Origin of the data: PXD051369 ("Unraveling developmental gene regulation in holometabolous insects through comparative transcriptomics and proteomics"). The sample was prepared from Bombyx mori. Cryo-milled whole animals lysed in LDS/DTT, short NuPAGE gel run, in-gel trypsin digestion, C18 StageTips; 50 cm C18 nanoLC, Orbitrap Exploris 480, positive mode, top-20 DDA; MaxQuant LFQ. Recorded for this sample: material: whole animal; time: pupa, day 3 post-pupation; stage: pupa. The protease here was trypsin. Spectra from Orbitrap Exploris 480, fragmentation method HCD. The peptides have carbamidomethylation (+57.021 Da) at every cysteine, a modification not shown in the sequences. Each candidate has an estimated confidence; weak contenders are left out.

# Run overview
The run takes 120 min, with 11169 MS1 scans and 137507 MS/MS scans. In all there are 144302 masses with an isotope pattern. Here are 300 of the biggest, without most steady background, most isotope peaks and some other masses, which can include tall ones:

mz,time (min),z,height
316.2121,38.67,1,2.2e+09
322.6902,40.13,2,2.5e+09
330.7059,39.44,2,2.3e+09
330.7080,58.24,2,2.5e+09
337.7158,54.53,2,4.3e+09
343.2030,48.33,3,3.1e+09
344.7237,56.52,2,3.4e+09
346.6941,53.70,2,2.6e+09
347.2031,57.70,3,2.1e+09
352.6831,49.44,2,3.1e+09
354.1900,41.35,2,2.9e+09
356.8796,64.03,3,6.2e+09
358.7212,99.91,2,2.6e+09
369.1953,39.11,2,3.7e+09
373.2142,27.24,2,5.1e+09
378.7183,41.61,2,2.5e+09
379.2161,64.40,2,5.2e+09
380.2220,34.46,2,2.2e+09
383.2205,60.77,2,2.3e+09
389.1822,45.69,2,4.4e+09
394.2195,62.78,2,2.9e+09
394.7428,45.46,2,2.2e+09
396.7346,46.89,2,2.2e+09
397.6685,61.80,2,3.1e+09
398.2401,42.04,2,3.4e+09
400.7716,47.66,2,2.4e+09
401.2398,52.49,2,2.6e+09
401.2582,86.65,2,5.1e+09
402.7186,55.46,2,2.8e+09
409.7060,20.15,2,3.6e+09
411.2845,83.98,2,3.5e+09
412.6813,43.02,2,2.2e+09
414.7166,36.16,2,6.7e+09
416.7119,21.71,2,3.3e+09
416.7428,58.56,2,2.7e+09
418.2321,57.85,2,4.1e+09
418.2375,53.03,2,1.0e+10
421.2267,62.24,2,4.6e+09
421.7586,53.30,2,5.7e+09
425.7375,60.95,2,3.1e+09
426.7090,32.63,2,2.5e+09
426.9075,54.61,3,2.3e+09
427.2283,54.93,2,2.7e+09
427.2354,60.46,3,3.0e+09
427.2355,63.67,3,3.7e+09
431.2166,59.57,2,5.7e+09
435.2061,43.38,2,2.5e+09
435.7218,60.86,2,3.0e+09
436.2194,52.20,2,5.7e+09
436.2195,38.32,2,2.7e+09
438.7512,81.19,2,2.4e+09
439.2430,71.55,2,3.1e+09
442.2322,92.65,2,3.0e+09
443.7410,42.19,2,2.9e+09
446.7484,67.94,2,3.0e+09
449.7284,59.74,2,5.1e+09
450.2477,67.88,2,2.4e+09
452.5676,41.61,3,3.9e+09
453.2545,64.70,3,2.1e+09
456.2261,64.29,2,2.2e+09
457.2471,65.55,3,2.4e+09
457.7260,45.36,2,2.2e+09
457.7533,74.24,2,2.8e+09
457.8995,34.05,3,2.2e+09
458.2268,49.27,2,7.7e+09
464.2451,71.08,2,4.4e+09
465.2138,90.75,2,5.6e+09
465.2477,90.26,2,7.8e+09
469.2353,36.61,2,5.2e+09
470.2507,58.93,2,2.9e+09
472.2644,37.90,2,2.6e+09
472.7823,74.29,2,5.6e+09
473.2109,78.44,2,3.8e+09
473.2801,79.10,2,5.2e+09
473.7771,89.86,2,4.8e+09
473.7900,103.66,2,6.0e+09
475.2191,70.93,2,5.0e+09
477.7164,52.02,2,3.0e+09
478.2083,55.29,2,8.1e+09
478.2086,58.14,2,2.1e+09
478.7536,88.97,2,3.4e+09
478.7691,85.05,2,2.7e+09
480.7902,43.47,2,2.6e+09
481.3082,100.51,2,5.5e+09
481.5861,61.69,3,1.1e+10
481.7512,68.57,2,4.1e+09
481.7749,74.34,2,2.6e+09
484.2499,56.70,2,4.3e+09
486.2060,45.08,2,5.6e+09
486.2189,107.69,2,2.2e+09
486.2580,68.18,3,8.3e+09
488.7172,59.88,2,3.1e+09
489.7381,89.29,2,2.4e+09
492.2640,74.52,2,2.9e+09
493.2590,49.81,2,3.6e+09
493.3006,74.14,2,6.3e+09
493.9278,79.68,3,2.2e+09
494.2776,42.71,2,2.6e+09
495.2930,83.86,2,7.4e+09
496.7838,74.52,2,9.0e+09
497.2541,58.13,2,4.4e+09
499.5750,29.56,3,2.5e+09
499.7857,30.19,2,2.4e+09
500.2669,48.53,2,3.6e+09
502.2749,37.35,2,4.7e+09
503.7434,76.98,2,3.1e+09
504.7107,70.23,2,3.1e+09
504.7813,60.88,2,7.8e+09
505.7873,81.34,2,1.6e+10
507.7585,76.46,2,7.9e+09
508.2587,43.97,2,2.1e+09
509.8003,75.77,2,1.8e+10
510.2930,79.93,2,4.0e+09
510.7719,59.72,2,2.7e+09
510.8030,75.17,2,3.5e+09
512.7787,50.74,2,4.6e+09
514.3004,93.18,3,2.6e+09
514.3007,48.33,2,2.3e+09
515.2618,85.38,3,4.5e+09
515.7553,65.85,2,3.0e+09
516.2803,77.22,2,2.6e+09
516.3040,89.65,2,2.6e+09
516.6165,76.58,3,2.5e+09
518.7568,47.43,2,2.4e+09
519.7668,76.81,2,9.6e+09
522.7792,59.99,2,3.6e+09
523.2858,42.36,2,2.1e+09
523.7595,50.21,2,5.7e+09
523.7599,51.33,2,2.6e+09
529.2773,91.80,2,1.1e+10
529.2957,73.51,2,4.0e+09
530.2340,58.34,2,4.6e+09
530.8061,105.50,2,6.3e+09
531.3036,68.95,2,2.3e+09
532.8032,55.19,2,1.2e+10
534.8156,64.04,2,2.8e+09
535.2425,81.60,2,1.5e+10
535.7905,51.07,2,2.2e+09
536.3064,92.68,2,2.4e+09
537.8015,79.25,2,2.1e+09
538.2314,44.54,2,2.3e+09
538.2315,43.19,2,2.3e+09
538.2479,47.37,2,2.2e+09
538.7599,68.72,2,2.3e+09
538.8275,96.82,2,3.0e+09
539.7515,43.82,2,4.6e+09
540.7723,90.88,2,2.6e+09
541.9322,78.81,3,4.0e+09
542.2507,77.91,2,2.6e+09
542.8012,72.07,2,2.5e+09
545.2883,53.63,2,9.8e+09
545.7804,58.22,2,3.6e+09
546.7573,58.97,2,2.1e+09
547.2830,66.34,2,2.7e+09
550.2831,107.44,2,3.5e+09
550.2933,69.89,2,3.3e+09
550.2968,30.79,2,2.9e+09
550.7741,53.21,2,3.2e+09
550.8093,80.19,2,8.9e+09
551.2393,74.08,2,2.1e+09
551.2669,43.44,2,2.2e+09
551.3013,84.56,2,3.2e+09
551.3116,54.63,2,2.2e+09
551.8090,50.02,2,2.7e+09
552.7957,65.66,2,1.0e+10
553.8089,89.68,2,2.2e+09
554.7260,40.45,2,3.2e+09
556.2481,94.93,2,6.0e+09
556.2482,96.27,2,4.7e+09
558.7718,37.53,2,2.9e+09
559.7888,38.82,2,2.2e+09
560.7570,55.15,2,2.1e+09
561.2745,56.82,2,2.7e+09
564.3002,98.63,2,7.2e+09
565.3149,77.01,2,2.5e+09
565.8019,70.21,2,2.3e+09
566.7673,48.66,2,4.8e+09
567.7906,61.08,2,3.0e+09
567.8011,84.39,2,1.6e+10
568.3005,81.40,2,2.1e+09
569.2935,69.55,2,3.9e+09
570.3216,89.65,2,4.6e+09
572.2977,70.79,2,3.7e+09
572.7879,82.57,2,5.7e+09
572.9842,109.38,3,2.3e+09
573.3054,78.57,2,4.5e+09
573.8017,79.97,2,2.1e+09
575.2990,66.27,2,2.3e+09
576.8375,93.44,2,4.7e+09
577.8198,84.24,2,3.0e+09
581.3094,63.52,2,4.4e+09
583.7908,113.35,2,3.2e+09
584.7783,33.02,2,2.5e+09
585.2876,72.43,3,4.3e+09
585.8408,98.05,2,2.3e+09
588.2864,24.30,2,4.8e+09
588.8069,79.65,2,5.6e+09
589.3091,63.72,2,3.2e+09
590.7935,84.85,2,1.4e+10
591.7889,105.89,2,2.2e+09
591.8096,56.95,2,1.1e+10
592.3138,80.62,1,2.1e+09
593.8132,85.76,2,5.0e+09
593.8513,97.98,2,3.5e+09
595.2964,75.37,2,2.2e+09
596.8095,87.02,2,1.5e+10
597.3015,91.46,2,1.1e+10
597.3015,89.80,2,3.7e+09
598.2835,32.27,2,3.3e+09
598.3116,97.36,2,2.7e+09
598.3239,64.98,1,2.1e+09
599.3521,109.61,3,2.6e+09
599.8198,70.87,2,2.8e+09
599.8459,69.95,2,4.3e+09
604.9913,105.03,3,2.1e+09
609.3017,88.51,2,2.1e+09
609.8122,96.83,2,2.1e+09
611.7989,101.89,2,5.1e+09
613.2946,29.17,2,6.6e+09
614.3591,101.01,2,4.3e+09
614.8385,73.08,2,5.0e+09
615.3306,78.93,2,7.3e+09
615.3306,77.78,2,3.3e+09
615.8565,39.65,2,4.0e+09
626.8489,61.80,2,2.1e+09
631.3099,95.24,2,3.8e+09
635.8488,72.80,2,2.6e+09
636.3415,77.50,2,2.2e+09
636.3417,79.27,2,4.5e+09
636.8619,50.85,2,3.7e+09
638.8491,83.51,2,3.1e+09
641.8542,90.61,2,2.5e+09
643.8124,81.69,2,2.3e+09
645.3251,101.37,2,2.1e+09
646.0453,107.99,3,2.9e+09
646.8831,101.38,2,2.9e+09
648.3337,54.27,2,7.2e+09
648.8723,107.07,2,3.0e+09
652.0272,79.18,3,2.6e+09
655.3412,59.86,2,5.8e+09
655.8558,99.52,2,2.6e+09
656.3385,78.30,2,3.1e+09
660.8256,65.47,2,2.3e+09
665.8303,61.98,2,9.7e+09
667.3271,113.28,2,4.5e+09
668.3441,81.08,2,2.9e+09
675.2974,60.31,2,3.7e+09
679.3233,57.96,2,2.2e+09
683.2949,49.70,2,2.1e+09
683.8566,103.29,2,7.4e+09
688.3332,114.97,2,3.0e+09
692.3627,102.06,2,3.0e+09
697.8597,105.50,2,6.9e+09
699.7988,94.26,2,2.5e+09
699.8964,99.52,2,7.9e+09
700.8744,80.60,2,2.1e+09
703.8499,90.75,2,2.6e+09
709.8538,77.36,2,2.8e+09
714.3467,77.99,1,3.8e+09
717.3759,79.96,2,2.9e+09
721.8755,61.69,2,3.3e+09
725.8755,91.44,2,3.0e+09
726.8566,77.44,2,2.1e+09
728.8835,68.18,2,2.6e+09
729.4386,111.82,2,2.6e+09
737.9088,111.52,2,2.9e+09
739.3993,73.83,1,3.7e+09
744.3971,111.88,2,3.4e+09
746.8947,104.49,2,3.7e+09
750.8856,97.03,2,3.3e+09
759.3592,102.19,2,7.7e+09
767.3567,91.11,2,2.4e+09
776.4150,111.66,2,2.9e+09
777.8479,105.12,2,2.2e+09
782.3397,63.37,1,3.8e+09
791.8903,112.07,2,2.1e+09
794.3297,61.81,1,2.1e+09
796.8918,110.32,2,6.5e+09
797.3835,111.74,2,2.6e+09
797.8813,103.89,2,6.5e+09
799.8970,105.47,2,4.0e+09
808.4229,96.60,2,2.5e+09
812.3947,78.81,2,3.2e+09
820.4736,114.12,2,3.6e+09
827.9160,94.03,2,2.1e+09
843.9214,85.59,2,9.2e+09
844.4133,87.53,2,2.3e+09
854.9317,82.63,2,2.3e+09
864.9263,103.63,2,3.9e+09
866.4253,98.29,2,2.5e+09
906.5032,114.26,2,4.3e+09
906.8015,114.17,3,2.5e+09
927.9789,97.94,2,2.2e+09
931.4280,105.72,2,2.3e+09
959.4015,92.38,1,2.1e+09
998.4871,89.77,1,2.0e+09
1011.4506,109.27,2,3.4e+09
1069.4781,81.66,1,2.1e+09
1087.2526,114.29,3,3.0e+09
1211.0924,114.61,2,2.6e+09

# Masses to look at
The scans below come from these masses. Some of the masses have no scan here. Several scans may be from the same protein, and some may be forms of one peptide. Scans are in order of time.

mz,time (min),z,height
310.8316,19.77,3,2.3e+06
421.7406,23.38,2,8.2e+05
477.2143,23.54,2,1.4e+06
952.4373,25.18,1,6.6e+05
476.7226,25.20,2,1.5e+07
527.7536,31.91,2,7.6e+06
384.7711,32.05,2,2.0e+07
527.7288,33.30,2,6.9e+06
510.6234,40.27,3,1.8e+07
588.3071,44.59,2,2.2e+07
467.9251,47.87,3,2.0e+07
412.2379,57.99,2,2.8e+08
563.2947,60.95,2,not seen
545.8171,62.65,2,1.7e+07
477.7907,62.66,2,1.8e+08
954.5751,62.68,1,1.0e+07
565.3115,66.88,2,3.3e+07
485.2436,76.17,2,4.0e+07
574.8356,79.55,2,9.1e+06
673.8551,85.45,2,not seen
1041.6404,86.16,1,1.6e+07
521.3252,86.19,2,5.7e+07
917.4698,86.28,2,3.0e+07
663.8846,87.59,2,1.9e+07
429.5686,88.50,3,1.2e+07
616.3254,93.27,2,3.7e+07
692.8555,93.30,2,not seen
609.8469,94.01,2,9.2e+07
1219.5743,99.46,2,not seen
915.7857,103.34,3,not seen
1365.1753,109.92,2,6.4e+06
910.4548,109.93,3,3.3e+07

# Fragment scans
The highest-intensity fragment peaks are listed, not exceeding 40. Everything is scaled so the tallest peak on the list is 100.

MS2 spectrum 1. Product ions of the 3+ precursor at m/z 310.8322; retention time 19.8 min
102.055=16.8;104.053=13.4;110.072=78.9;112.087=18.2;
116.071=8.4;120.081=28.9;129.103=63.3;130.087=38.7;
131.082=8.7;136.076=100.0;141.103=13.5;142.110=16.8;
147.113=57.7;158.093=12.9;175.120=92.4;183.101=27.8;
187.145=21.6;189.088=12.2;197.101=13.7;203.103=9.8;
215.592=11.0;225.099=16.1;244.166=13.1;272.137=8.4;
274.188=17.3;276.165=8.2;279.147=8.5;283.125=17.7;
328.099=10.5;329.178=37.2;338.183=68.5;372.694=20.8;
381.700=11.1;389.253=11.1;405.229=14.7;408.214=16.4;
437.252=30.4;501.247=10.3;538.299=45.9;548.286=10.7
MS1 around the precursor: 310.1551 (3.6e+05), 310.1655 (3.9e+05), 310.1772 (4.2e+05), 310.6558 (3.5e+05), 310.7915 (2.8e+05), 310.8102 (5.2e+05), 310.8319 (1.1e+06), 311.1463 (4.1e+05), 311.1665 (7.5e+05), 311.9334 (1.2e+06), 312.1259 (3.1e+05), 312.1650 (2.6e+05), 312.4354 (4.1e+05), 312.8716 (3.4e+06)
Assignment: PASHTYVR (prob. 99%)
Protein: methenyltetrahydrofolate cyclohydrolase (101741628, A0A8R2M678)
Peak annotations: immonium H (110.072); immonium R-NH3 (112.087); immonium Y (136.076); a2 (141.103); y1-NH3 (158.093); y1 (175.120); b4 2+ (197.101); int SH (225.099); y2 (274.188); y5-H2O 2+ (329.178); y5 2+ (338.183); y6-H2O 2+ (372.694); y6 2+ (381.700); y7-H2O 2+ (408.214); y3 (437.252); int HTYV (501.247); y4 (538.299)

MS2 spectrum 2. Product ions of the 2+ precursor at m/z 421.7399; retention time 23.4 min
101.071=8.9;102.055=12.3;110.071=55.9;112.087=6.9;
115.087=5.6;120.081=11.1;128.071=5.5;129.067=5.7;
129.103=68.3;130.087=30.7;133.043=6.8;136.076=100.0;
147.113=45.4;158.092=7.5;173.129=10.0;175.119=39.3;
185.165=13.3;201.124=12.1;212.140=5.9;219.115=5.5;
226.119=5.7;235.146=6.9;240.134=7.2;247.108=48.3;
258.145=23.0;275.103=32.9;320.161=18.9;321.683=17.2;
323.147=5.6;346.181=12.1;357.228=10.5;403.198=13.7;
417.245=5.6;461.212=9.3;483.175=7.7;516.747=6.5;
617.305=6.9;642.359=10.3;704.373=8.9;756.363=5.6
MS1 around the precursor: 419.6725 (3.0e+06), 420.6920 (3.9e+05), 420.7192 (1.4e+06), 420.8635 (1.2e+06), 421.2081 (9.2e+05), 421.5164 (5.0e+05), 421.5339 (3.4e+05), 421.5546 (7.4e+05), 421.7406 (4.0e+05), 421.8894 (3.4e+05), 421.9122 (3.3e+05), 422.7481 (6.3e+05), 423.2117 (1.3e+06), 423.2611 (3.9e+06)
Assignment: ISPQGAAAK (prob. 90%)
Protein: PDZ domain-containing protein (A0A8R2QYH0)
Peak annotations: immonium Q (101.071); y1-H2O (129.103); y1-NH3 (130.087); y1 (147.113); a2 (173.129); b2 (201.124); y7 2+ (321.683); y5 (417.245); y7 (642.359)

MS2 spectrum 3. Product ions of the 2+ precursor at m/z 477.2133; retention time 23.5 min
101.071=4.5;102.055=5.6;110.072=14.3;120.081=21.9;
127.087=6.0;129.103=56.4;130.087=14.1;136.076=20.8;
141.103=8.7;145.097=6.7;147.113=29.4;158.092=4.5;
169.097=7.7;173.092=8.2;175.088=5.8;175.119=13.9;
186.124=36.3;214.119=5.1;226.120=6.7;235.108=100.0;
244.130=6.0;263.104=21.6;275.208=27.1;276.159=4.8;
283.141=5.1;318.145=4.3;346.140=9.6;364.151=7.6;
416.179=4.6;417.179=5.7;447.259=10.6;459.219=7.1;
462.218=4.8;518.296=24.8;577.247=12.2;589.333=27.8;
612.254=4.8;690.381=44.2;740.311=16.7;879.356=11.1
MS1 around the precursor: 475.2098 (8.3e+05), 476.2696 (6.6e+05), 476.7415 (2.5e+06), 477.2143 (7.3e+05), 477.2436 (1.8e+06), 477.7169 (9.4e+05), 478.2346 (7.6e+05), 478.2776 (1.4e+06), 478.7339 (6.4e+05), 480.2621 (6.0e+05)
Assignment: NVYN[+0.9840]DAEK (prob. 99%)
Protein: Elongation factor 1 delta (ef-1d, Q9BPS1)
Peak annotations: immonium E (102.055); y1-H2O (129.103); y1-NH3 (130.087); immonium Y (136.076); y1 (147.113); a2 (186.124); b2 (214.119); y2 (276.159); y4 (462.218); y5 (577.247); y6 (740.311)

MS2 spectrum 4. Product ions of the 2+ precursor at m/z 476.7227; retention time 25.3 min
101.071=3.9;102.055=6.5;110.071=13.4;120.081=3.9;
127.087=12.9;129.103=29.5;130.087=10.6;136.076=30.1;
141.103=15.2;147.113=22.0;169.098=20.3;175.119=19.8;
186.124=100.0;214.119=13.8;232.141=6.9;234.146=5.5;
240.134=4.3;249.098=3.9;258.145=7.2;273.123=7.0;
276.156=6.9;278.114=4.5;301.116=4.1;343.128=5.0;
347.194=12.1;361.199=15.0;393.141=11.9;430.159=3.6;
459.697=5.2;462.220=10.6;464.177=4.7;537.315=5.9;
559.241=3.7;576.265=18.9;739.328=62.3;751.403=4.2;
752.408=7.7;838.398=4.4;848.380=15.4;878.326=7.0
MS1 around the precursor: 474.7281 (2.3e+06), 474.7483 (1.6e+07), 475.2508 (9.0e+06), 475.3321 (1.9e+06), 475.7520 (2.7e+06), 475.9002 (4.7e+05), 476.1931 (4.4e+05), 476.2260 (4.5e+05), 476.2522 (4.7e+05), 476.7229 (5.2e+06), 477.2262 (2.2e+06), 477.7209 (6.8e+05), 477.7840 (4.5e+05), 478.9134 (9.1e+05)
Relative to scan 3, the neutral mass is about 0.98 Da lighter. The peaks in common include that scan's b2, y1, y2 and y4. Shifted by that mass: that scan's y5 to 576.265, y6 to 739.328.
Assignment: NVYNDAEK (prob. 99%)
Protein: Elongation factor 1 delta (ef-1d, Q9BPS1)
Peak annotations: immonium E (102.055); y1-H2O (129.103); y1-NH3 (130.087); immonium Y (136.076); y1 (147.113); a2 (186.124); b2 (214.119); y2-H2O (258.145); y2 (276.156); int YN (278.114); int NDA (301.116); y3 (347.194); int YND (393.141); int NDAE (430.159); y4 (462.220); int YNDA (464.177); y5-NH3 (559.241); y5 (576.265); y6 (739.328); y7 (838.398)

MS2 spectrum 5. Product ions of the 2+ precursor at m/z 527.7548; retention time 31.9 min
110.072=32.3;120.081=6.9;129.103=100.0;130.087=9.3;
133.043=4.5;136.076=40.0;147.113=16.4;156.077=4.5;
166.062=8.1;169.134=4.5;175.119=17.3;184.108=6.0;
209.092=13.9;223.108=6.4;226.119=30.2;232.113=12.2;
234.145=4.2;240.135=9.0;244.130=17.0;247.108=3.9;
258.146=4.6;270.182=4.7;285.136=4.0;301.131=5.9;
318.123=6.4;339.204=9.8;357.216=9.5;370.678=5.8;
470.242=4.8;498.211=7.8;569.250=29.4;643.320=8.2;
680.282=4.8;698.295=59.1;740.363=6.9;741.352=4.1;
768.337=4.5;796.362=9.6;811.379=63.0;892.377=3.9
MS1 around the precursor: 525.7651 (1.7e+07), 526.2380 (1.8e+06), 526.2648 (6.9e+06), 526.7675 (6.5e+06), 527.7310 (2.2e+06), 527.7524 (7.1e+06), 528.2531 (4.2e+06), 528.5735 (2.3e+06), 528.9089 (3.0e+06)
Assignment: DKLEAYCR (prob. 99%)
Protein: methenyltetrahydrofolate cyclohydrolase (101741628, A0A8R2M678)
Peak annotations: immonium C(cam) (133.043); immonium Y (136.076); y1 (175.119); b2-H2O (226.119); b2 (244.130); y2-NH3 (318.123); b3-H2O (339.204); b3 (357.216); y7 2+ (470.242); y3 (498.211); y4 (569.250); y5-H2O (680.282); y5 (698.295); y6 (811.379)

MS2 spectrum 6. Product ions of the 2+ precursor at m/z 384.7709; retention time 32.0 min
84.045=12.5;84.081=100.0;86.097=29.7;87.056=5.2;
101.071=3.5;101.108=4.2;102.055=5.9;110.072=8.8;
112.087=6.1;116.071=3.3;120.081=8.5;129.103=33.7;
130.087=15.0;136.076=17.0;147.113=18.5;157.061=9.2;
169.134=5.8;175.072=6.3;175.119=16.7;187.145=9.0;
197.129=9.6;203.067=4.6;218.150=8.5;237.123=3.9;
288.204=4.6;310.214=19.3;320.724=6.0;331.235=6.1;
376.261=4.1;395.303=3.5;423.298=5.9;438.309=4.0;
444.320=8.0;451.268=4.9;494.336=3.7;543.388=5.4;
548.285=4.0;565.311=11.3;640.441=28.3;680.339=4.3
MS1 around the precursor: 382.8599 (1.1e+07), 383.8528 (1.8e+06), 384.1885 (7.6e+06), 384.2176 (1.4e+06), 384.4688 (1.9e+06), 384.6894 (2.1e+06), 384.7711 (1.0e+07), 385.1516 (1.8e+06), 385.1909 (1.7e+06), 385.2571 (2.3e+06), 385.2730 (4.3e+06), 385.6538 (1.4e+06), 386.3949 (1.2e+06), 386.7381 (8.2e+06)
Assignment: KPVLIAK (prob. 90%) / KPVLLAK (prob. 5%)
Protein: Elongation factor 1 delta (ef-1d, Q9BPS1)
Peak annotations (first sequence): immonium K-NH3 (84.081); immonium L/I (86.097); a1 (101.108); y1-H2O (129.103); y1-NH3 (130.087); y1 (147.113); y2 (218.150); int PVL (310.214); y6 2+ (320.724); y3 (331.235); prec-NH3 2+ (376.261); int PVLI (423.298); b4 (438.309); y4 (444.320); int PVLIA (494.336); y5 (543.388); y6 (640.441)

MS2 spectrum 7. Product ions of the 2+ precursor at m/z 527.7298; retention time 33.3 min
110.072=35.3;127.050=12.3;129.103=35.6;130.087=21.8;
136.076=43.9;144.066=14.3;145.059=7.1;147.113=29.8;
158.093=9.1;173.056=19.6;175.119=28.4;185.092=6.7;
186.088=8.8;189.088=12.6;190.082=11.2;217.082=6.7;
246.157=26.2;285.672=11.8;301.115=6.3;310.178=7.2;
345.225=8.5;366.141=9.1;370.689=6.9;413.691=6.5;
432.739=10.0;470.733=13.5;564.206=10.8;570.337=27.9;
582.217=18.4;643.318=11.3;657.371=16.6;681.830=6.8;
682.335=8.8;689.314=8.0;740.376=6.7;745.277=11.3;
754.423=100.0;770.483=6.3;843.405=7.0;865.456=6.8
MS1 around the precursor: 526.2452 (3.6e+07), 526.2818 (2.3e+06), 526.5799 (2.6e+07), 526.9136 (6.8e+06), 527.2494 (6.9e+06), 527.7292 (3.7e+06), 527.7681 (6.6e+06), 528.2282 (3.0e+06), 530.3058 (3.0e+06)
Assignment: [+42.0106]-ADHSEYYK (prob. 99%)
Protein: TsaA-like domain-containing protein (A0A8R1WLR7)
Peak annotations: immonium H (110.072); y1-H2O (129.103); y1-NH3 (130.087); immonium Y (136.076); y1 (147.113); y2 (310.178); b3 (366.141); y6 2+ (413.691); b5-H2O (564.206); b5 (582.217); y5 (689.314); b6 (745.277)

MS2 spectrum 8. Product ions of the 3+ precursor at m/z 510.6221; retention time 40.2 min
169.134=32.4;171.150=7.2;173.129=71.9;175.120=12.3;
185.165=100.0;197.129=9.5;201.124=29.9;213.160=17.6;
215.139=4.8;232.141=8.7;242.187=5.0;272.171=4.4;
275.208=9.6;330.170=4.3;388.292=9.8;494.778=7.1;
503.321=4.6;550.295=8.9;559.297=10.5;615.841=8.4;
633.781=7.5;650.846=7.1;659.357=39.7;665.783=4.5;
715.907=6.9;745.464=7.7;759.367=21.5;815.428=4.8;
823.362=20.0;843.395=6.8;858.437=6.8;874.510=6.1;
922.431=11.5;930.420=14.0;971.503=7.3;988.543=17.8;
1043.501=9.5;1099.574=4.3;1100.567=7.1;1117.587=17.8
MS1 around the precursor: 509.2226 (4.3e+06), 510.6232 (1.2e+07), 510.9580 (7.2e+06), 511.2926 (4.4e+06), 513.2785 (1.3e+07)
Assignment: VISLENENKDLKK (prob. 99%)
Protein: Elongation factor 1 delta (ef-1d, Q9BPS1)
Peak annotations: int IS-CO (173.129); a2 (185.165); int IS (201.124); b2 (213.160); int LK (242.187); y2 (275.208); int SLE (330.170); y3 (388.292); y8 2+ (494.778); y4 (503.321); y9-H2O 2+ (550.295); y9 2+ (559.297); y10 2+ (615.841); y11-NH3 2+ (650.846); y11 2+ (659.357); y12 2+ (715.907); y6 (745.464); y7 (874.510); y8-NH3 (971.503); y8 (988.543); y9-H2O (1099.574); y9-NH3 (1100.567); y9 (1117.587)

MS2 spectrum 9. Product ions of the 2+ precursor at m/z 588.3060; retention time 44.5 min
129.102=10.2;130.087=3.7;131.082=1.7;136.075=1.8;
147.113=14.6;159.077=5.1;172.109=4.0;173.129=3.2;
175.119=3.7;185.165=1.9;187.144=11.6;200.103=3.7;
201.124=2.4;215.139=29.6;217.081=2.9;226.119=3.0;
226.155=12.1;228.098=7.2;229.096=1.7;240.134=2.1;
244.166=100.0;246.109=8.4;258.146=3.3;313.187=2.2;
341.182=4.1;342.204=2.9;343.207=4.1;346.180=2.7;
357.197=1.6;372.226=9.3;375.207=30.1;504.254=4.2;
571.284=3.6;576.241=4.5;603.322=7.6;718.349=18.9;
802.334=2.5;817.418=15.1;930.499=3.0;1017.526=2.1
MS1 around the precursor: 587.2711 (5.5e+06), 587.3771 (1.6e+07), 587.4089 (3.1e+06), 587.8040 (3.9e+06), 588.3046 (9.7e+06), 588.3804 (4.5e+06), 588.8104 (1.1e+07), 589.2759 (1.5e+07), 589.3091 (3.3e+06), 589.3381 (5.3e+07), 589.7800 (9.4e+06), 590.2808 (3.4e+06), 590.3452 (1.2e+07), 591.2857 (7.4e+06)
Assignment: TGSLVDVNQSR (prob. 99%)
Protein: Mago nashi (733069, Q5I200)
Peak annotations: a2 (131.082); b2 (159.077); y1 (175.119); b3-H2O (228.098); int GSL-H2O (240.134); b3 (246.109); int GSL (258.146); b4-H2O (341.182); y4 (504.254); y5 (603.322); y6 (718.349); y7 (817.418); y8 (930.499); y9 (1017.526)

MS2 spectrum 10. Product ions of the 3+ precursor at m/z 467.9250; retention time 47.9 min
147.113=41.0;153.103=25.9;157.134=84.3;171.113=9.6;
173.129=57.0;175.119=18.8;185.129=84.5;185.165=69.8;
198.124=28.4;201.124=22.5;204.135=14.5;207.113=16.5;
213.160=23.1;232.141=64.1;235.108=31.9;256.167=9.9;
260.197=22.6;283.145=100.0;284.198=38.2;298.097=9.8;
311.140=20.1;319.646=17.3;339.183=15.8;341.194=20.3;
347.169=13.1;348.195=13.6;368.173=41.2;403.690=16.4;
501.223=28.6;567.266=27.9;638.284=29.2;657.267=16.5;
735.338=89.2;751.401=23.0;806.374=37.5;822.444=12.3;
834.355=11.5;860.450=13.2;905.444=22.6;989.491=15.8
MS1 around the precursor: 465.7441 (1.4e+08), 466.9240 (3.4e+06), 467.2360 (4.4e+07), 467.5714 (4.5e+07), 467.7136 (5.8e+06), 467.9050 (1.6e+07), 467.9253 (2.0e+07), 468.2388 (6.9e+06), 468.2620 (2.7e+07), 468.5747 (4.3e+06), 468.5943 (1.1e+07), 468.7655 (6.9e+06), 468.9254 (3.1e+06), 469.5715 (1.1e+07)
Compared with scan 8, the neutral mass is about 128.09 Da lighter. Shared peaks include that scan's b2. Moved by the same mass: scan 8's y2 to 147.113 (y1 here), y3 to 260.197 (y2 here), y8 to 860.450 (y7 here), y9 to 989.491 (y8 here).
Assignment: VISLENENKDLK (prob. 90%)
Protein: Elongation factor 1 delta (ef-1d, Q9BPS1)
Peak annotations: y1 (147.113); a2 (185.165); b2 (213.160); y2 (260.197); y7 (860.450); y8 (989.491)
Probably co-isolated: FYALVAPHCHGK, charge 3, m/z 467.23; its peaks: y2 (204.135); b2 (311.140); y3 (341.194); y4 (501.223); y5 (638.284); y6 (735.338); y7 (806.374); y8 (905.444)

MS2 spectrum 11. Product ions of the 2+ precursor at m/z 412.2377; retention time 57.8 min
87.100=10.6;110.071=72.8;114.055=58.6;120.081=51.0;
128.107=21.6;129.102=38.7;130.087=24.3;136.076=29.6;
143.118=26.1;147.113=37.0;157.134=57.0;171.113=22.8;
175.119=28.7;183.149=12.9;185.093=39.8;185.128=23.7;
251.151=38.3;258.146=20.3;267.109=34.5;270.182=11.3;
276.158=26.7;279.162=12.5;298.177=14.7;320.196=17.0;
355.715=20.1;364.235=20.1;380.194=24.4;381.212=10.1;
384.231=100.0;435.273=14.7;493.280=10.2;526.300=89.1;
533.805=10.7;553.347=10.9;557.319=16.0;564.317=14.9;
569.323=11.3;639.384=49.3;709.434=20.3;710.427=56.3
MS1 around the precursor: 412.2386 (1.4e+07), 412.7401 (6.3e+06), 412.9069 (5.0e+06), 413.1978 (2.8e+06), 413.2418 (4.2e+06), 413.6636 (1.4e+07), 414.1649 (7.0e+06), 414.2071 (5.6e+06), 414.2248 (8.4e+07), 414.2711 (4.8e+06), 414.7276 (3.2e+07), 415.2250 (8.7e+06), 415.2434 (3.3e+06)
Assignment: [+42.0106]-AALLHEK (prob. 99%)
Protein: Elongation factor 1 delta (ef-1d, Q9BPS1)
Peak annotations: immonium H (110.071); b1 (114.055); y1-H2O (129.102); y1-NH3 (130.087); y1 (147.113); int AL-CO (157.134); b2 (185.093); int AL (185.128); int LH (251.151); y2-H2O (258.146); int HE (267.109); a3 (270.182); y2 (276.158); b3 (298.177); y5 2+ (320.196); y6 2+ (355.715); int LLH (364.235); int LHE (380.194); int ALLH (435.273); int LLHE (493.280); y4 (526.300); y5 (639.384); y6 (710.427)

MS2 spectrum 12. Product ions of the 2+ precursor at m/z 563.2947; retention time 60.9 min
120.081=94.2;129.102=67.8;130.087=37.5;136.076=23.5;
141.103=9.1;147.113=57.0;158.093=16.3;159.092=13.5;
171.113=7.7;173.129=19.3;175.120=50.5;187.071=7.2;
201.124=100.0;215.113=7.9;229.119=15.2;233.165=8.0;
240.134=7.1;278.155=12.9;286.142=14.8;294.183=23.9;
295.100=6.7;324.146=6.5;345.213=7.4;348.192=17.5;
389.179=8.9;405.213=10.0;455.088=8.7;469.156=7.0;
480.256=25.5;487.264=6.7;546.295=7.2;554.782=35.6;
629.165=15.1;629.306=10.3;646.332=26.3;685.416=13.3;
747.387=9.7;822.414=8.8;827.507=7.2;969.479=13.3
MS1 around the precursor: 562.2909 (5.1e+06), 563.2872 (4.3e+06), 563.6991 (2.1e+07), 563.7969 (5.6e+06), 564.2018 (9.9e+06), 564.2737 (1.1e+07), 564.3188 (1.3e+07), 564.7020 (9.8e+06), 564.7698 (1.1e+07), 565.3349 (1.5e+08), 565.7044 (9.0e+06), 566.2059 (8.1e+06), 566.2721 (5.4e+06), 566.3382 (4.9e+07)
Assignment: RFNIDTFGR (prob. 99%)
Protein: methenyltetrahydrofolate cyclohydrolase (101741628, A0A8R2M678)
Peak annotations: immonium F (120.081); y1-NH3 (158.093); y1 (175.120); y2-NH3 (215.113); y4 (480.256); prec-NH3 2+ (554.782); b5-NH3 (629.306); b5 (646.332); b6 (747.387); y7 (822.414); y8 (969.479)

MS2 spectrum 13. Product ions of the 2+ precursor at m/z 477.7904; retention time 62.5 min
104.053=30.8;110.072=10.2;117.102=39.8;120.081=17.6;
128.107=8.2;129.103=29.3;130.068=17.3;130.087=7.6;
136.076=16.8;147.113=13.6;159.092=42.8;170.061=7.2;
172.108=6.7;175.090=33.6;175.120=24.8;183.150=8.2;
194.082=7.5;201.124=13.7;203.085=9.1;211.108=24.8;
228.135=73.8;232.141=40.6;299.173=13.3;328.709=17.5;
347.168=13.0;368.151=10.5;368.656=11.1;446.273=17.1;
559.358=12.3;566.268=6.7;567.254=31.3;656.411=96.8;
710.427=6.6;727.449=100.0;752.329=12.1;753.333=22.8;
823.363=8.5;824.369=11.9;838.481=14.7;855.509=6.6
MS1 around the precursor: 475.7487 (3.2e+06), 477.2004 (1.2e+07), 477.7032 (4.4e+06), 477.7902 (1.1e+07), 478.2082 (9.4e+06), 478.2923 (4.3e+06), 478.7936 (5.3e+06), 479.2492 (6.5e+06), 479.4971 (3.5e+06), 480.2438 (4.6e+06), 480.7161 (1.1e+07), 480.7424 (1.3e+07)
Assignment: VQAPLSLAR (prob. 99%)
Protein: Elongation factor 1 delta (ef-1d, Q9BPS1)
Peak annotations: y1 (175.120); int LS (201.124); b2-NH3 (211.108); b2 (228.135); b3 (299.173); y6 2+ (328.709); y4 (446.273); y5 (559.358); y6 (656.411); y7-NH3 (710.427); y7 (727.449); y8-NH3 (838.481); y8 (855.509)

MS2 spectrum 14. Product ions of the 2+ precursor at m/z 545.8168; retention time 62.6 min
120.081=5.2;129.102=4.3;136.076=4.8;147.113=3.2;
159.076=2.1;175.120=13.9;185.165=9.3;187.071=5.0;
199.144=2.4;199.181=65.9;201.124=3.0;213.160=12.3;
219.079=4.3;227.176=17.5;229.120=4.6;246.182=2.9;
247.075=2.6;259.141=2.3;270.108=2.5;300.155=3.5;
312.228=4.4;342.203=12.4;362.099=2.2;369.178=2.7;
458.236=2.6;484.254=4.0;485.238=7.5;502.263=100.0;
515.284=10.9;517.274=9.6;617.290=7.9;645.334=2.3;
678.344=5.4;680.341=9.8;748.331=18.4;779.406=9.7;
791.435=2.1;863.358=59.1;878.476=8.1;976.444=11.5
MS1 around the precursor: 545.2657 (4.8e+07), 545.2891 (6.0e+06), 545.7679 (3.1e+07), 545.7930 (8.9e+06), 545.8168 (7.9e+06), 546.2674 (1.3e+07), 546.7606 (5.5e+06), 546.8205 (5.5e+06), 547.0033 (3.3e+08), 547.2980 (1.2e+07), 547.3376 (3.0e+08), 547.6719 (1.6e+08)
Assignment: VLVVYPASSR (prob. 85%) / other (prob. 15%)
Protein: SEFIR domain-containing protein (A0A8R1WGP8)
Peak annotations: immonium Y (136.076); y1 (175.120); a2 (185.165); b2 (213.160); y5 2+ (259.141); b3 (312.228); y5 (517.274); y6 (680.341); y7 (779.406); y8 (878.476)
Probably co-isolated: LLDMDPTER, charge 2, m/z 545.27; its peaks: b2 (227.176); b3 (342.203); y4 (502.263); y5 (617.290); y6 (748.331); y7 (863.358); y8 (976.444)

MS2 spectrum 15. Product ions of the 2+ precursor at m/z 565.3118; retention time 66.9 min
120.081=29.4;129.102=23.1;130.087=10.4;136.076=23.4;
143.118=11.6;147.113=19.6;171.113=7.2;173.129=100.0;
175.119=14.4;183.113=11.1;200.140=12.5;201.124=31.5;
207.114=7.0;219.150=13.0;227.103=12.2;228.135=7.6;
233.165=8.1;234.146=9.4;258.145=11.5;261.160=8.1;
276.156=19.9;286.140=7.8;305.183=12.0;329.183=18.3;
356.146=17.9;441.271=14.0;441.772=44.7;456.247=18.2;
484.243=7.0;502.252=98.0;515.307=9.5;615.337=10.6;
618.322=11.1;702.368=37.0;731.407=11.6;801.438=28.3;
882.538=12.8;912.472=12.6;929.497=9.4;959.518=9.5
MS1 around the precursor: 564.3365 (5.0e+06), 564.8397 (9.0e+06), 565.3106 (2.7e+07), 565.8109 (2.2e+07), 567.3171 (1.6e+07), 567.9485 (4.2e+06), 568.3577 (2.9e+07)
Assignment: VADLNIVTER (prob. 60%) / other (prob. 40%)
Protein: Neurobeachin (A0A8R2M0T6), if the peptide is right
Peak annotations: a2 (143.118); b2 (171.113); y1 (175.119); a3 (258.145); b3 (286.140); y6 (731.407); y8 (959.518)

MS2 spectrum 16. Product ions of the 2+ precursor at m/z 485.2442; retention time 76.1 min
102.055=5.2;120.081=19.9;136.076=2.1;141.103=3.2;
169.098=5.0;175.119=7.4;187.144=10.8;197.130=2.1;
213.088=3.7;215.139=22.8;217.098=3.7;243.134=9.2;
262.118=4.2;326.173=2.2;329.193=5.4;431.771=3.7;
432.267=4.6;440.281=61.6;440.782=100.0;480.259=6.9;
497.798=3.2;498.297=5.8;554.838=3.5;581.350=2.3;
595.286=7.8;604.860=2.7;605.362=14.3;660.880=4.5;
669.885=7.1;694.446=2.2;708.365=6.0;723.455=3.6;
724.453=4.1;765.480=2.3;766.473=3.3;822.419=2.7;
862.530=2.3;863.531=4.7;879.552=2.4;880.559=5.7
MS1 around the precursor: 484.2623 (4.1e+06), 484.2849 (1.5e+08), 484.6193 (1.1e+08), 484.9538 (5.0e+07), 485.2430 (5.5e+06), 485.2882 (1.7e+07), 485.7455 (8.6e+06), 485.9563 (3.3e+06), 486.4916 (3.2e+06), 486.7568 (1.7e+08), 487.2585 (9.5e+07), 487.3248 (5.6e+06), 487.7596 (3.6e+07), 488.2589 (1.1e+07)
Compared with scan 12, this peptide measures about 156.10 Da lighter. The peaks in common include scan 12's y1, y4 and y7.
Assignment: FNIDTFGR (prob. 90%)
Protein: methenyltetrahydrofolate cyclohydrolase (101741628, A0A8R2M678)
Peak annotations: immonium F (120.081); y1 (175.119); b2 (262.118); y4 (480.259); y5 (595.286); y6 (708.365); y7 (822.419)

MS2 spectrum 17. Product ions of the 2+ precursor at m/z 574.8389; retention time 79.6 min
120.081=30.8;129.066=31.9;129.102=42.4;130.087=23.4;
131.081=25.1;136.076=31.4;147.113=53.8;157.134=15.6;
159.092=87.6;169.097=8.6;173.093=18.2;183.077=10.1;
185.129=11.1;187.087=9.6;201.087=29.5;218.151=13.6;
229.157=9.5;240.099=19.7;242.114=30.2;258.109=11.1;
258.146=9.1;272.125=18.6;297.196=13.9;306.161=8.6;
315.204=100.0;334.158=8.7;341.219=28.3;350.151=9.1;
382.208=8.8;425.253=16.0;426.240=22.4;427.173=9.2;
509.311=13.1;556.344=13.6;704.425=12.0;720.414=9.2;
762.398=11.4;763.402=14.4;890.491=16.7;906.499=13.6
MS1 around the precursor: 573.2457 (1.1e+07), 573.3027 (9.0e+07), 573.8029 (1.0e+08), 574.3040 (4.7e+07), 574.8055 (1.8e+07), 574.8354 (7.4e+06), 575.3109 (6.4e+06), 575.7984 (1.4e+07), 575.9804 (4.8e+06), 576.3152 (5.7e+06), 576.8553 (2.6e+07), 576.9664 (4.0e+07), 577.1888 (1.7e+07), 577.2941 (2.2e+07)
Assignment: LALNDIPAPPK (prob. 99%)
Protein: SEFIR domain-containing protein (A0A8R1WGP8)
Peak annotations: y1-H2O (129.102); y1-NH3 (130.087); y1 (147.113); a2 (157.134); b2 (185.129); y3 (341.219); y8 2+ (426.240); y5 (509.311)

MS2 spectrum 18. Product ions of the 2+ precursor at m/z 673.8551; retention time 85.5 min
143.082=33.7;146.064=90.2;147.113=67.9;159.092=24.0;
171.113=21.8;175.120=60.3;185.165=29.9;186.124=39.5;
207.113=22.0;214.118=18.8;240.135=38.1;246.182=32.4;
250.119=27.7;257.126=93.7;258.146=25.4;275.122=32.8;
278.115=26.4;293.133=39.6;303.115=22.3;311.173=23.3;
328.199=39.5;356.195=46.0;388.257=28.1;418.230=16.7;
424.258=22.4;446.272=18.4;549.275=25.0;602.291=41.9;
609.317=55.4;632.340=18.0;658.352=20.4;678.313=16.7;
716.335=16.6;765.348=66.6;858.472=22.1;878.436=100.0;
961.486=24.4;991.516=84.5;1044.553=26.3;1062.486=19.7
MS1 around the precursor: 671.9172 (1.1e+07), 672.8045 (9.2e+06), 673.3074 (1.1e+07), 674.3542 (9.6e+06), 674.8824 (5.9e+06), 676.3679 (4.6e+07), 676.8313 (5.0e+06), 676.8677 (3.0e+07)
Assignment: AANVLLSEMGDVK (prob. 99%)
Protein: non-specific serine/threonine protein kinase (A0A8R2MAN8)
Peak annotations: b2 (143.082); y1 (147.113); y2 (246.182); b3 (257.126); a4 (328.199); b4 (356.195); y4 (418.230); y5 (549.275); y6 (678.313); y7 (765.348); y8 (878.436); y9 (991.516)

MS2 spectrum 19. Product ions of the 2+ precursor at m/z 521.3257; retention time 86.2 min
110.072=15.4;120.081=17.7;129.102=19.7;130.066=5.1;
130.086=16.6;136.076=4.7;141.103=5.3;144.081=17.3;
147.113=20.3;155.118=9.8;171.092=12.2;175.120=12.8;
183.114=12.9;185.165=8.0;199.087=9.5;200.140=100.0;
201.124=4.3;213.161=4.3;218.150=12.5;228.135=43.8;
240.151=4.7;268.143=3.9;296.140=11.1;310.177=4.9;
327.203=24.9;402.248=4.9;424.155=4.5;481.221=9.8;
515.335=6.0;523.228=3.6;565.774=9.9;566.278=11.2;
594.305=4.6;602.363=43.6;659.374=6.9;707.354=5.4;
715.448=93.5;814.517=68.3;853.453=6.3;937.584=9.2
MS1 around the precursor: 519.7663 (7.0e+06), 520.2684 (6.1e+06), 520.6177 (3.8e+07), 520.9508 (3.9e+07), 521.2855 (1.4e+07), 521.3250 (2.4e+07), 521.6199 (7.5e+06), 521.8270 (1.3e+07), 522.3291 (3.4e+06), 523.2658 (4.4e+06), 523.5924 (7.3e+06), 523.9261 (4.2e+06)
Assignment: NLVISLQVR (prob. 99%)
Protein: Elongation factor 1 delta (ef-1d, Q9BPS1)
Peak annotations: y1 (175.120); int IS-H2O (183.114); int LV-CO (185.165); a2 (200.140); int IS (201.124); int LV (213.161); b2 (228.135); b3-NH3 (310.177); b3 (327.203); y3 (402.248); y4 (515.335); y5 (602.363); y6 (715.448); y7 (814.517)

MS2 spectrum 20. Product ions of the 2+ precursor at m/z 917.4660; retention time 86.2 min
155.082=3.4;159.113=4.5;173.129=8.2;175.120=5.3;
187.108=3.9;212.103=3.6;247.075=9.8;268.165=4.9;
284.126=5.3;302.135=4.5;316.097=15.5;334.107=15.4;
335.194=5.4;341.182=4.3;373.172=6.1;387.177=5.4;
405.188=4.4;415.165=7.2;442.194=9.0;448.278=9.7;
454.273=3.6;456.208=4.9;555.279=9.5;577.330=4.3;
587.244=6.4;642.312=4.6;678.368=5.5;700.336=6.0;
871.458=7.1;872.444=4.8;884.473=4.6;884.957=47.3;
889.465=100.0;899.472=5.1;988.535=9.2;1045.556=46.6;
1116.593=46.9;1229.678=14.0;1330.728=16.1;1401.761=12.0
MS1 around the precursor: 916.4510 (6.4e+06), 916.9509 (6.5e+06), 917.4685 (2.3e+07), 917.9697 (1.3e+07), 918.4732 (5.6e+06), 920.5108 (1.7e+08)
Assignment: MDSVATLAGVPNTELSTK (prob. 99%)
Protein: Elongation factor 1 delta (ef-1d, Q9BPS1)
Peak annotations: int SV-CO (159.113); int SV (187.108); int PN (212.103); b2 (247.075); int DSV-H2O (284.126); int DSV (302.135); b3-H2O (316.097); b3 (334.107); y3 (335.194); int DSVA (373.172); b4-H2O (415.165); int PNTE (442.194); y4 (448.278); int PNTEL (555.279); int PNTELS (642.312); y6 (678.368); b7-H2O (700.336); y8-H2O (871.458); y8-NH3 (872.444); y8 (889.465); y9 (988.535); y10 (1045.556); y11 (1116.593); y12 (1229.678); y13 (1330.728); y14 (1401.761)

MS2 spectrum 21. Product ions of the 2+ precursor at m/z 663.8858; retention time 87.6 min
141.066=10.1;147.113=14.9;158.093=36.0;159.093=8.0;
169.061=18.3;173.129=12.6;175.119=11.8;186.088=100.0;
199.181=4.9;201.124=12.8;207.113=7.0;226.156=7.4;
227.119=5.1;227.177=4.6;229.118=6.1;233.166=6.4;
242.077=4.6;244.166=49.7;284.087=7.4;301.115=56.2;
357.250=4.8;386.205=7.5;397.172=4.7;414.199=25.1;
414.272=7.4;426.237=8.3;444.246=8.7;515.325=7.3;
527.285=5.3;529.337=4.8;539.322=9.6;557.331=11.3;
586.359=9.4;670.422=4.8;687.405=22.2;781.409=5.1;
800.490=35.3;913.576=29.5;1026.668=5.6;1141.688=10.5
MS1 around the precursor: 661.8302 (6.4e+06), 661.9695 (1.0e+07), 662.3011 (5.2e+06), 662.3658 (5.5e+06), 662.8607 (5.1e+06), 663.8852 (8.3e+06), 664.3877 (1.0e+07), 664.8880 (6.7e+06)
Assignment: NADIIITATGLPK (prob. 99%)
Protein: methenyltetrahydrofolate cyclohydrolase (101741628, A0A8R2M678)
Peak annotations: y1 (147.113); a2 (158.093); b2-NH3 (169.061); b2 (186.088); int II-CO (199.181); int DI-CO (201.124); y2-H2O (226.156); int II (227.177); int DI (229.118); y2 (244.166); b3-NH3 (284.087); b3 (301.115); y3 (357.250); a4 (386.205); b4-NH3 (397.172); b4 (414.199); y4 (414.272); y5 (515.325); b5 (527.285); y6 (586.359); y7 (687.405); y8 (800.490); y9 (913.576); y10 (1026.668); y11 (1141.688)

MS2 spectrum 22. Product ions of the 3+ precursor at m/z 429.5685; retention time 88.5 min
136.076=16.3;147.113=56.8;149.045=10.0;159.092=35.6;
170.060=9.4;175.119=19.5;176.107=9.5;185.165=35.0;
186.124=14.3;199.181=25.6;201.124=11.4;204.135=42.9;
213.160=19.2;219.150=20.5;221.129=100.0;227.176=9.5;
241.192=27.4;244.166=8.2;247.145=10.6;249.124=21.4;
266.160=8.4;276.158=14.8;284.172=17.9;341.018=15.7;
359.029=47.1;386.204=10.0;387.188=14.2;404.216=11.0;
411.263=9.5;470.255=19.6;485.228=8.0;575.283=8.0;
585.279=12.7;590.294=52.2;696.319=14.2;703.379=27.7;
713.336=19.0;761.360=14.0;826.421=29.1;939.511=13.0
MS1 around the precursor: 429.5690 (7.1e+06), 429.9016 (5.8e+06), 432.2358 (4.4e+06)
Assignment: TFVLLQDWHK (prob. 99%)
Protein: SEFIR domain-containing protein (A0A8R1WGP8)
Peak annotations: y1 (147.113); immonium W (159.092); a2 (221.129); b2 (249.124); y2-H2O (266.160); y2 (284.172); y3 (470.255); y4 (585.279); y5 (713.336); y6 (826.421); y7 (939.511)

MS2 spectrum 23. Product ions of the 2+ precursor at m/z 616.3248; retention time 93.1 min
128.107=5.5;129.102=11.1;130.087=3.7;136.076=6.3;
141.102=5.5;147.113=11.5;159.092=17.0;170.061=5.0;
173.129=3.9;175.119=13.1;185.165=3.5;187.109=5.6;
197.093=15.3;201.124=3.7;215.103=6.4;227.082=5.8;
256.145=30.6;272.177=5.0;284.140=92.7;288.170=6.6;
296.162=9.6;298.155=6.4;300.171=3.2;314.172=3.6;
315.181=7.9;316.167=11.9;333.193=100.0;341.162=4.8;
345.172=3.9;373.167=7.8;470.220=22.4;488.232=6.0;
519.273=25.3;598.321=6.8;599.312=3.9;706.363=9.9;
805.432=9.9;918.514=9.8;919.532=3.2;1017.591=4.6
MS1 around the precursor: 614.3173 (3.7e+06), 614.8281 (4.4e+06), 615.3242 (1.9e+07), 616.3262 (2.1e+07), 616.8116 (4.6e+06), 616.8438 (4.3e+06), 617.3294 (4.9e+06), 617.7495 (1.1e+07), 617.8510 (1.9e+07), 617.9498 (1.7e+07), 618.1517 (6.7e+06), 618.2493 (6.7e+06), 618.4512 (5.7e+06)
Assignment: none found

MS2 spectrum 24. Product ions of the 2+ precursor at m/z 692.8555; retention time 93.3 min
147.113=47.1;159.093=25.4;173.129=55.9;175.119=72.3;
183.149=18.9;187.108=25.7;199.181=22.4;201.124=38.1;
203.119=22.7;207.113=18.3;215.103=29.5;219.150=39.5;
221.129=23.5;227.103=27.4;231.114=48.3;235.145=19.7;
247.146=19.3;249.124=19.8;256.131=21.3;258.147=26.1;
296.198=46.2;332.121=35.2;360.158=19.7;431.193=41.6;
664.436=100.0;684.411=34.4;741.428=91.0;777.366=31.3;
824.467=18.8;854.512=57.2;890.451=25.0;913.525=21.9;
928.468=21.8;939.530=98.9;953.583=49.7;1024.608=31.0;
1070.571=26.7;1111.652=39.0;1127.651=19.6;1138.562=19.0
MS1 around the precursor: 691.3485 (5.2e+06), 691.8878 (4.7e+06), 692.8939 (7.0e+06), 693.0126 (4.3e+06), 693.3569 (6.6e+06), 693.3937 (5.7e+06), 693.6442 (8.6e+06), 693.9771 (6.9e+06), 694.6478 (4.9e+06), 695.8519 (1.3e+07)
Assignment: VFTFLSADEVEK (prob. 90%)
Protein: PDZ domain-containing protein (A0A8R2QYH0)
Peak annotations: y1 (147.113); a2 (219.150); b2 (247.146); y2-H2O (258.147); y7 (777.366); y8 (890.451); y10 (1138.562)

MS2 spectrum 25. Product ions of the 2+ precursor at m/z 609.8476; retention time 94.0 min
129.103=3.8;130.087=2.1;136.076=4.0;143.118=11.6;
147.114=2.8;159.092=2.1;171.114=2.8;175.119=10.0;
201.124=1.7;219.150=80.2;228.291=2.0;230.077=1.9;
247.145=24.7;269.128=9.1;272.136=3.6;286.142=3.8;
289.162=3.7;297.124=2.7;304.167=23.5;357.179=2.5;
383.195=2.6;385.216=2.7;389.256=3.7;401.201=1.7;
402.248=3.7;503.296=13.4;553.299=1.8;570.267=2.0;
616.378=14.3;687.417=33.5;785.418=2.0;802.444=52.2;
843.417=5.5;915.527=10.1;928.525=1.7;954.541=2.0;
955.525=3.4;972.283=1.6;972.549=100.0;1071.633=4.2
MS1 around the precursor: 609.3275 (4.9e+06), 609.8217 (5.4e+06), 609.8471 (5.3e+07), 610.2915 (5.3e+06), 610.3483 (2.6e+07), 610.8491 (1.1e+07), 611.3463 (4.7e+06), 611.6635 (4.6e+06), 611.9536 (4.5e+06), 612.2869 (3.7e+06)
Assignment: FVGIDALTINR (prob. 99%)
Protein: methenyltetrahydrofolate cyclohydrolase (101741628, A0A8R2M678)
Peak annotations: int GI-CO (143.118); int GI (171.114); y1 (175.119); a2 (219.150); b2 (247.145); y2-NH3 (272.136); int GID (286.142); y2 (289.162); b3 (304.167); int GIDA (357.179); y3-NH3 (385.216); y3 (402.248); y4 (503.296); y5 (616.378); y6 (687.417); y7-NH3 (785.418); y7 (802.444); y8 (915.527); y9-H2O (954.541); y9-NH3 (955.525); y9 (972.549)

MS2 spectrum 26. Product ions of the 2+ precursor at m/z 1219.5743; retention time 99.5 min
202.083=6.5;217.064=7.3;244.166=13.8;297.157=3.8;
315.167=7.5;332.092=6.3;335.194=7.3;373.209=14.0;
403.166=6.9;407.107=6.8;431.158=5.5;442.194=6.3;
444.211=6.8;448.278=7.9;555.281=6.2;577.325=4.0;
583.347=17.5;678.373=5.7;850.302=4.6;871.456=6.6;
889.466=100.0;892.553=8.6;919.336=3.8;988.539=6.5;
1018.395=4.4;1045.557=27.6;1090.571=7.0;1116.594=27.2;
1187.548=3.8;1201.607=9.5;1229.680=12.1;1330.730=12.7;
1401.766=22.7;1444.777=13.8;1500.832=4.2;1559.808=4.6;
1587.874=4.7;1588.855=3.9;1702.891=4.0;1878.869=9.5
Assignment: NSLECMDSVATLAGVPNTELSTK with an M+1 precursor (prob. 90%)
Protein: Elongation factor 1 delta (ef-1d, Q9BPS1)
Peak annotations: b2 (202.083); b3-H2O (297.157); b3 (315.167); y3 (335.194); int LEC (403.166); int CMD (407.107); int PNTE (442.194); b4 (444.211); y4 (448.278); int PNTEL (555.281); y5 (577.325); y6 (678.373); y8-H2O (871.456); y8 (889.466); b8-H2O (919.336); y9 (988.539); b9-H2O (1018.395); y10 (1045.557); y11 (1116.594); y12 (1229.680); y13 (1330.730); y14 (1401.766); y15 (1500.832); y16 (1587.874); y17 (1702.891)

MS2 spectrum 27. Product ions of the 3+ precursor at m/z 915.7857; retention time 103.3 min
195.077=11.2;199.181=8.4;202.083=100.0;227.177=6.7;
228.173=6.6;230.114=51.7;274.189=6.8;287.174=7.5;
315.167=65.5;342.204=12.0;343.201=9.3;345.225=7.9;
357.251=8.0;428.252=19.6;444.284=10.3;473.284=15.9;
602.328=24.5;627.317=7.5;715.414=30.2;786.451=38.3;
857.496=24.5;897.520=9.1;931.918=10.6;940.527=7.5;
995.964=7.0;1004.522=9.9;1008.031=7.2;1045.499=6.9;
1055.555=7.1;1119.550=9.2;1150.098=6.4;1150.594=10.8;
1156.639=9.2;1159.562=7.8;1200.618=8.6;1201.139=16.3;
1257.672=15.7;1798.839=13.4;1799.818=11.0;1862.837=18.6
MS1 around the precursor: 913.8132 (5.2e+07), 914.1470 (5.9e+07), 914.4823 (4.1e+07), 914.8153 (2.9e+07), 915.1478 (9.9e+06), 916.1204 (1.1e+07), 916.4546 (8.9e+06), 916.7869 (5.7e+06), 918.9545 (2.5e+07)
Assignment: SNIILDVKPWDDETDM[+15.9949]AALEQAVR (prob. 99%)
Protein: Elongation factor 1 delta (ef-1d, Q9BPS1)
Peak annotations: int II-CO (199.181); b2 (202.083); int II (227.177); int VK (228.173); y2 (274.189); a3 (287.174); b3 (315.167); int ILD (342.204); int DVK (343.201); y3 (345.225); b4 (428.252); y4 (473.284); y5 (602.328); y6 (715.414); y7 (786.451); y16 2+ (931.918); y9-CH4SO (940.527); y17 2+ (995.964); y9 (1004.522); y18 2+ (1045.499); y10-CH4SO (1055.555); y10 (1119.550); y20 2+ (1159.562); y16-CH4SO (1798.839); y16 (1862.837)

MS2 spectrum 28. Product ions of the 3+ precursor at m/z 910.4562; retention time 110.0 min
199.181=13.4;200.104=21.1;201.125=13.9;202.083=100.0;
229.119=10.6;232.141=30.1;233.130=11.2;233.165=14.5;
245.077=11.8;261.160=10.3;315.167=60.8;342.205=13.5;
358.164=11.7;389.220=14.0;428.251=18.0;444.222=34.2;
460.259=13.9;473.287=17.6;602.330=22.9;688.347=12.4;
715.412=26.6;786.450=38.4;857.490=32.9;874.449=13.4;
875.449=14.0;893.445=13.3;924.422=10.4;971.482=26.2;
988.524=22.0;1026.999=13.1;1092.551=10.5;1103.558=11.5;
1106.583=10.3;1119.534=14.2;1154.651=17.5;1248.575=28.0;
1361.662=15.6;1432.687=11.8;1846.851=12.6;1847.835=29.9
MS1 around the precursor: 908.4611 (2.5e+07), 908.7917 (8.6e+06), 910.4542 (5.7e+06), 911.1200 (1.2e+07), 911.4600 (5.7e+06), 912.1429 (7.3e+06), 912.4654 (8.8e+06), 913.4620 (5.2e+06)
Against scan 27, the neutral mass is about 15.99 Da lighter. Recurring here: scan 27's b2, b3, b4, y4, y5, y6 and y7. Moved by the same mass: that scan's y9 to 988.524, y10 to 1103.558, y16 to 1846.851.
Assignment: SNIILDVKPWDDETDMAALEQAVR (prob. 90%)
Protein: Elongation factor 1 delta (ef-1d, Q9BPS1)
Peak annotations: int QA (200.104); int LD-CO (201.125); b2 (202.083); int LD (229.119); int DE (245.077); b3 (315.167); int ILD (342.205); b4 (428.251); y4 (473.287); y5 (602.330); y6 (715.412); y7 (786.450); y8 (857.490); y9 (988.524); y10 (1103.558); y16 (1846.851)

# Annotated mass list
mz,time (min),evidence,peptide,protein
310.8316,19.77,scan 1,PASHTYVR,methenyltetrahydrofolate cyclohydrolase (A0A8R2M678)
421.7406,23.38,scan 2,ISPQGAAAK,PDZ domain-containing protein (A0A8R2QYH0)
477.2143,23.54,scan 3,NVYN[+0.9840]DAEK,ef-1d
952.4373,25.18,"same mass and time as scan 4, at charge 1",NVYNDAEK,ef-1d
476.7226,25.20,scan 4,NVYNDAEK,ef-1d
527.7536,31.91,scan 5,DKLEAYCR,methenyltetrahydrofolate cyclohydrolase (A0A8R2M678)
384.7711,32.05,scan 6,KPVLIAK,ef-1d
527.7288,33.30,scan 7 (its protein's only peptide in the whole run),[+42.0106]-ADHSEYYK,TsaA-like domain-containing protein (A0A8R1WLR7) (rests on one peptide)
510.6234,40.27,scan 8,VISLENENKDLKK,ef-1d
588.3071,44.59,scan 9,TGSLVDVNQSR,Mago nashi (Q5I200)
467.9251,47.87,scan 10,VISLENENKDLK,ef-1d
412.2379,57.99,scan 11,[+42.0106]-AALLHEK,ef-1d
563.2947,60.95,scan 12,RFNIDTFGR,methenyltetrahydrofolate cyclohydrolase (A0A8R2M678)
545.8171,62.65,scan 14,VLVVYPASSR,SEFIR domain-containing protein (A0A8R1WGP8)
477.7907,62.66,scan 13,VQAPLSLAR,ef-1d
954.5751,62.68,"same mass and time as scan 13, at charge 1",VQAPLSLAR,ef-1d
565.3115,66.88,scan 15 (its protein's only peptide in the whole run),VADLNIVTER (uncertain),"Neurobeachin (A0A8R2M0T6), if the peptide is right (rests on one peptide)"
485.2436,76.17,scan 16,FNIDTFGR,methenyltetrahydrofolate cyclohydrolase (A0A8R2M678)
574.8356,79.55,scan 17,LALNDIPAPPK,SEFIR domain-containing protein (A0A8R1WGP8)
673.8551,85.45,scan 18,AANVLLSEMGDVK,non-specific serine/threonine protein kinase (A0A8R2MAN8)
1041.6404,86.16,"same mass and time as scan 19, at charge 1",NLVISLQVR,ef-1d
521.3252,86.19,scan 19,NLVISLQVR,ef-1d
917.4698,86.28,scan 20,MDSVATLAGVPNTELSTK,ef-1d
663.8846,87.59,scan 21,NADIIITATGLPK,methenyltetrahydrofolate cyclohydrolase (A0A8R2M678)
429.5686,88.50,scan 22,TFVLLQDWHK,SEFIR domain-containing protein (A0A8R1WGP8)
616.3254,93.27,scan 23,unknown,-
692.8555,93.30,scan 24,VFTFLSADEVEK,PDZ domain-containing protein (A0A8R2QYH0)
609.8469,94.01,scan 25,FVGIDALTINR,methenyltetrahydrofolate cyclohydrolase (A0A8R2M678)
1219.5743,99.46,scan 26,NSLECMDSVATLAGVPNTELSTK with an M+1 precursor,ef-1d
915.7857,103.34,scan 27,SNIILDVKPWDDETDM[+15.9949]AALEQAVR,ef-1d
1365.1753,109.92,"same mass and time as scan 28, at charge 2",SNIILDVKPWDDETDMAALEQAVR,ef-1d
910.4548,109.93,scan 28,SNIILDVKPWDDETDMAALEQAVR,ef-1d

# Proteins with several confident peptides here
- Scans 1, 5, 12, 16, 21 and 25: 6 peptides of methenyltetrahydrofolate cyclohydrolase (101741628, A0A8R2M678). These scans cover residues 76-83, 91-101, 183-191 and 236-256 of its 333 residues.
- Scans 2 and 24: 2 peptides of PDZ domain-containing protein (A0A8R2QYH0). These scans cover residues 988-996 and 2055-2066 of its 2325 residues.
- Scans 3, 4, 6, 8, 10, 11, 13, 19, 20, 26, 27 and 28: 10 peptides of Elongation factor 1 delta (ef-1d, Q9BPS1). These scans cover residues 2-8, 14-21, 30-38, 54-89, 96-104 and 170-200 of its 262 residues.
- Scans 14, 17 and 22: 3 peptides of SEFIR domain-containing protein (A0A8R1WGP8). These scans cover residues 341-361 and 479-488 of its 545 residues.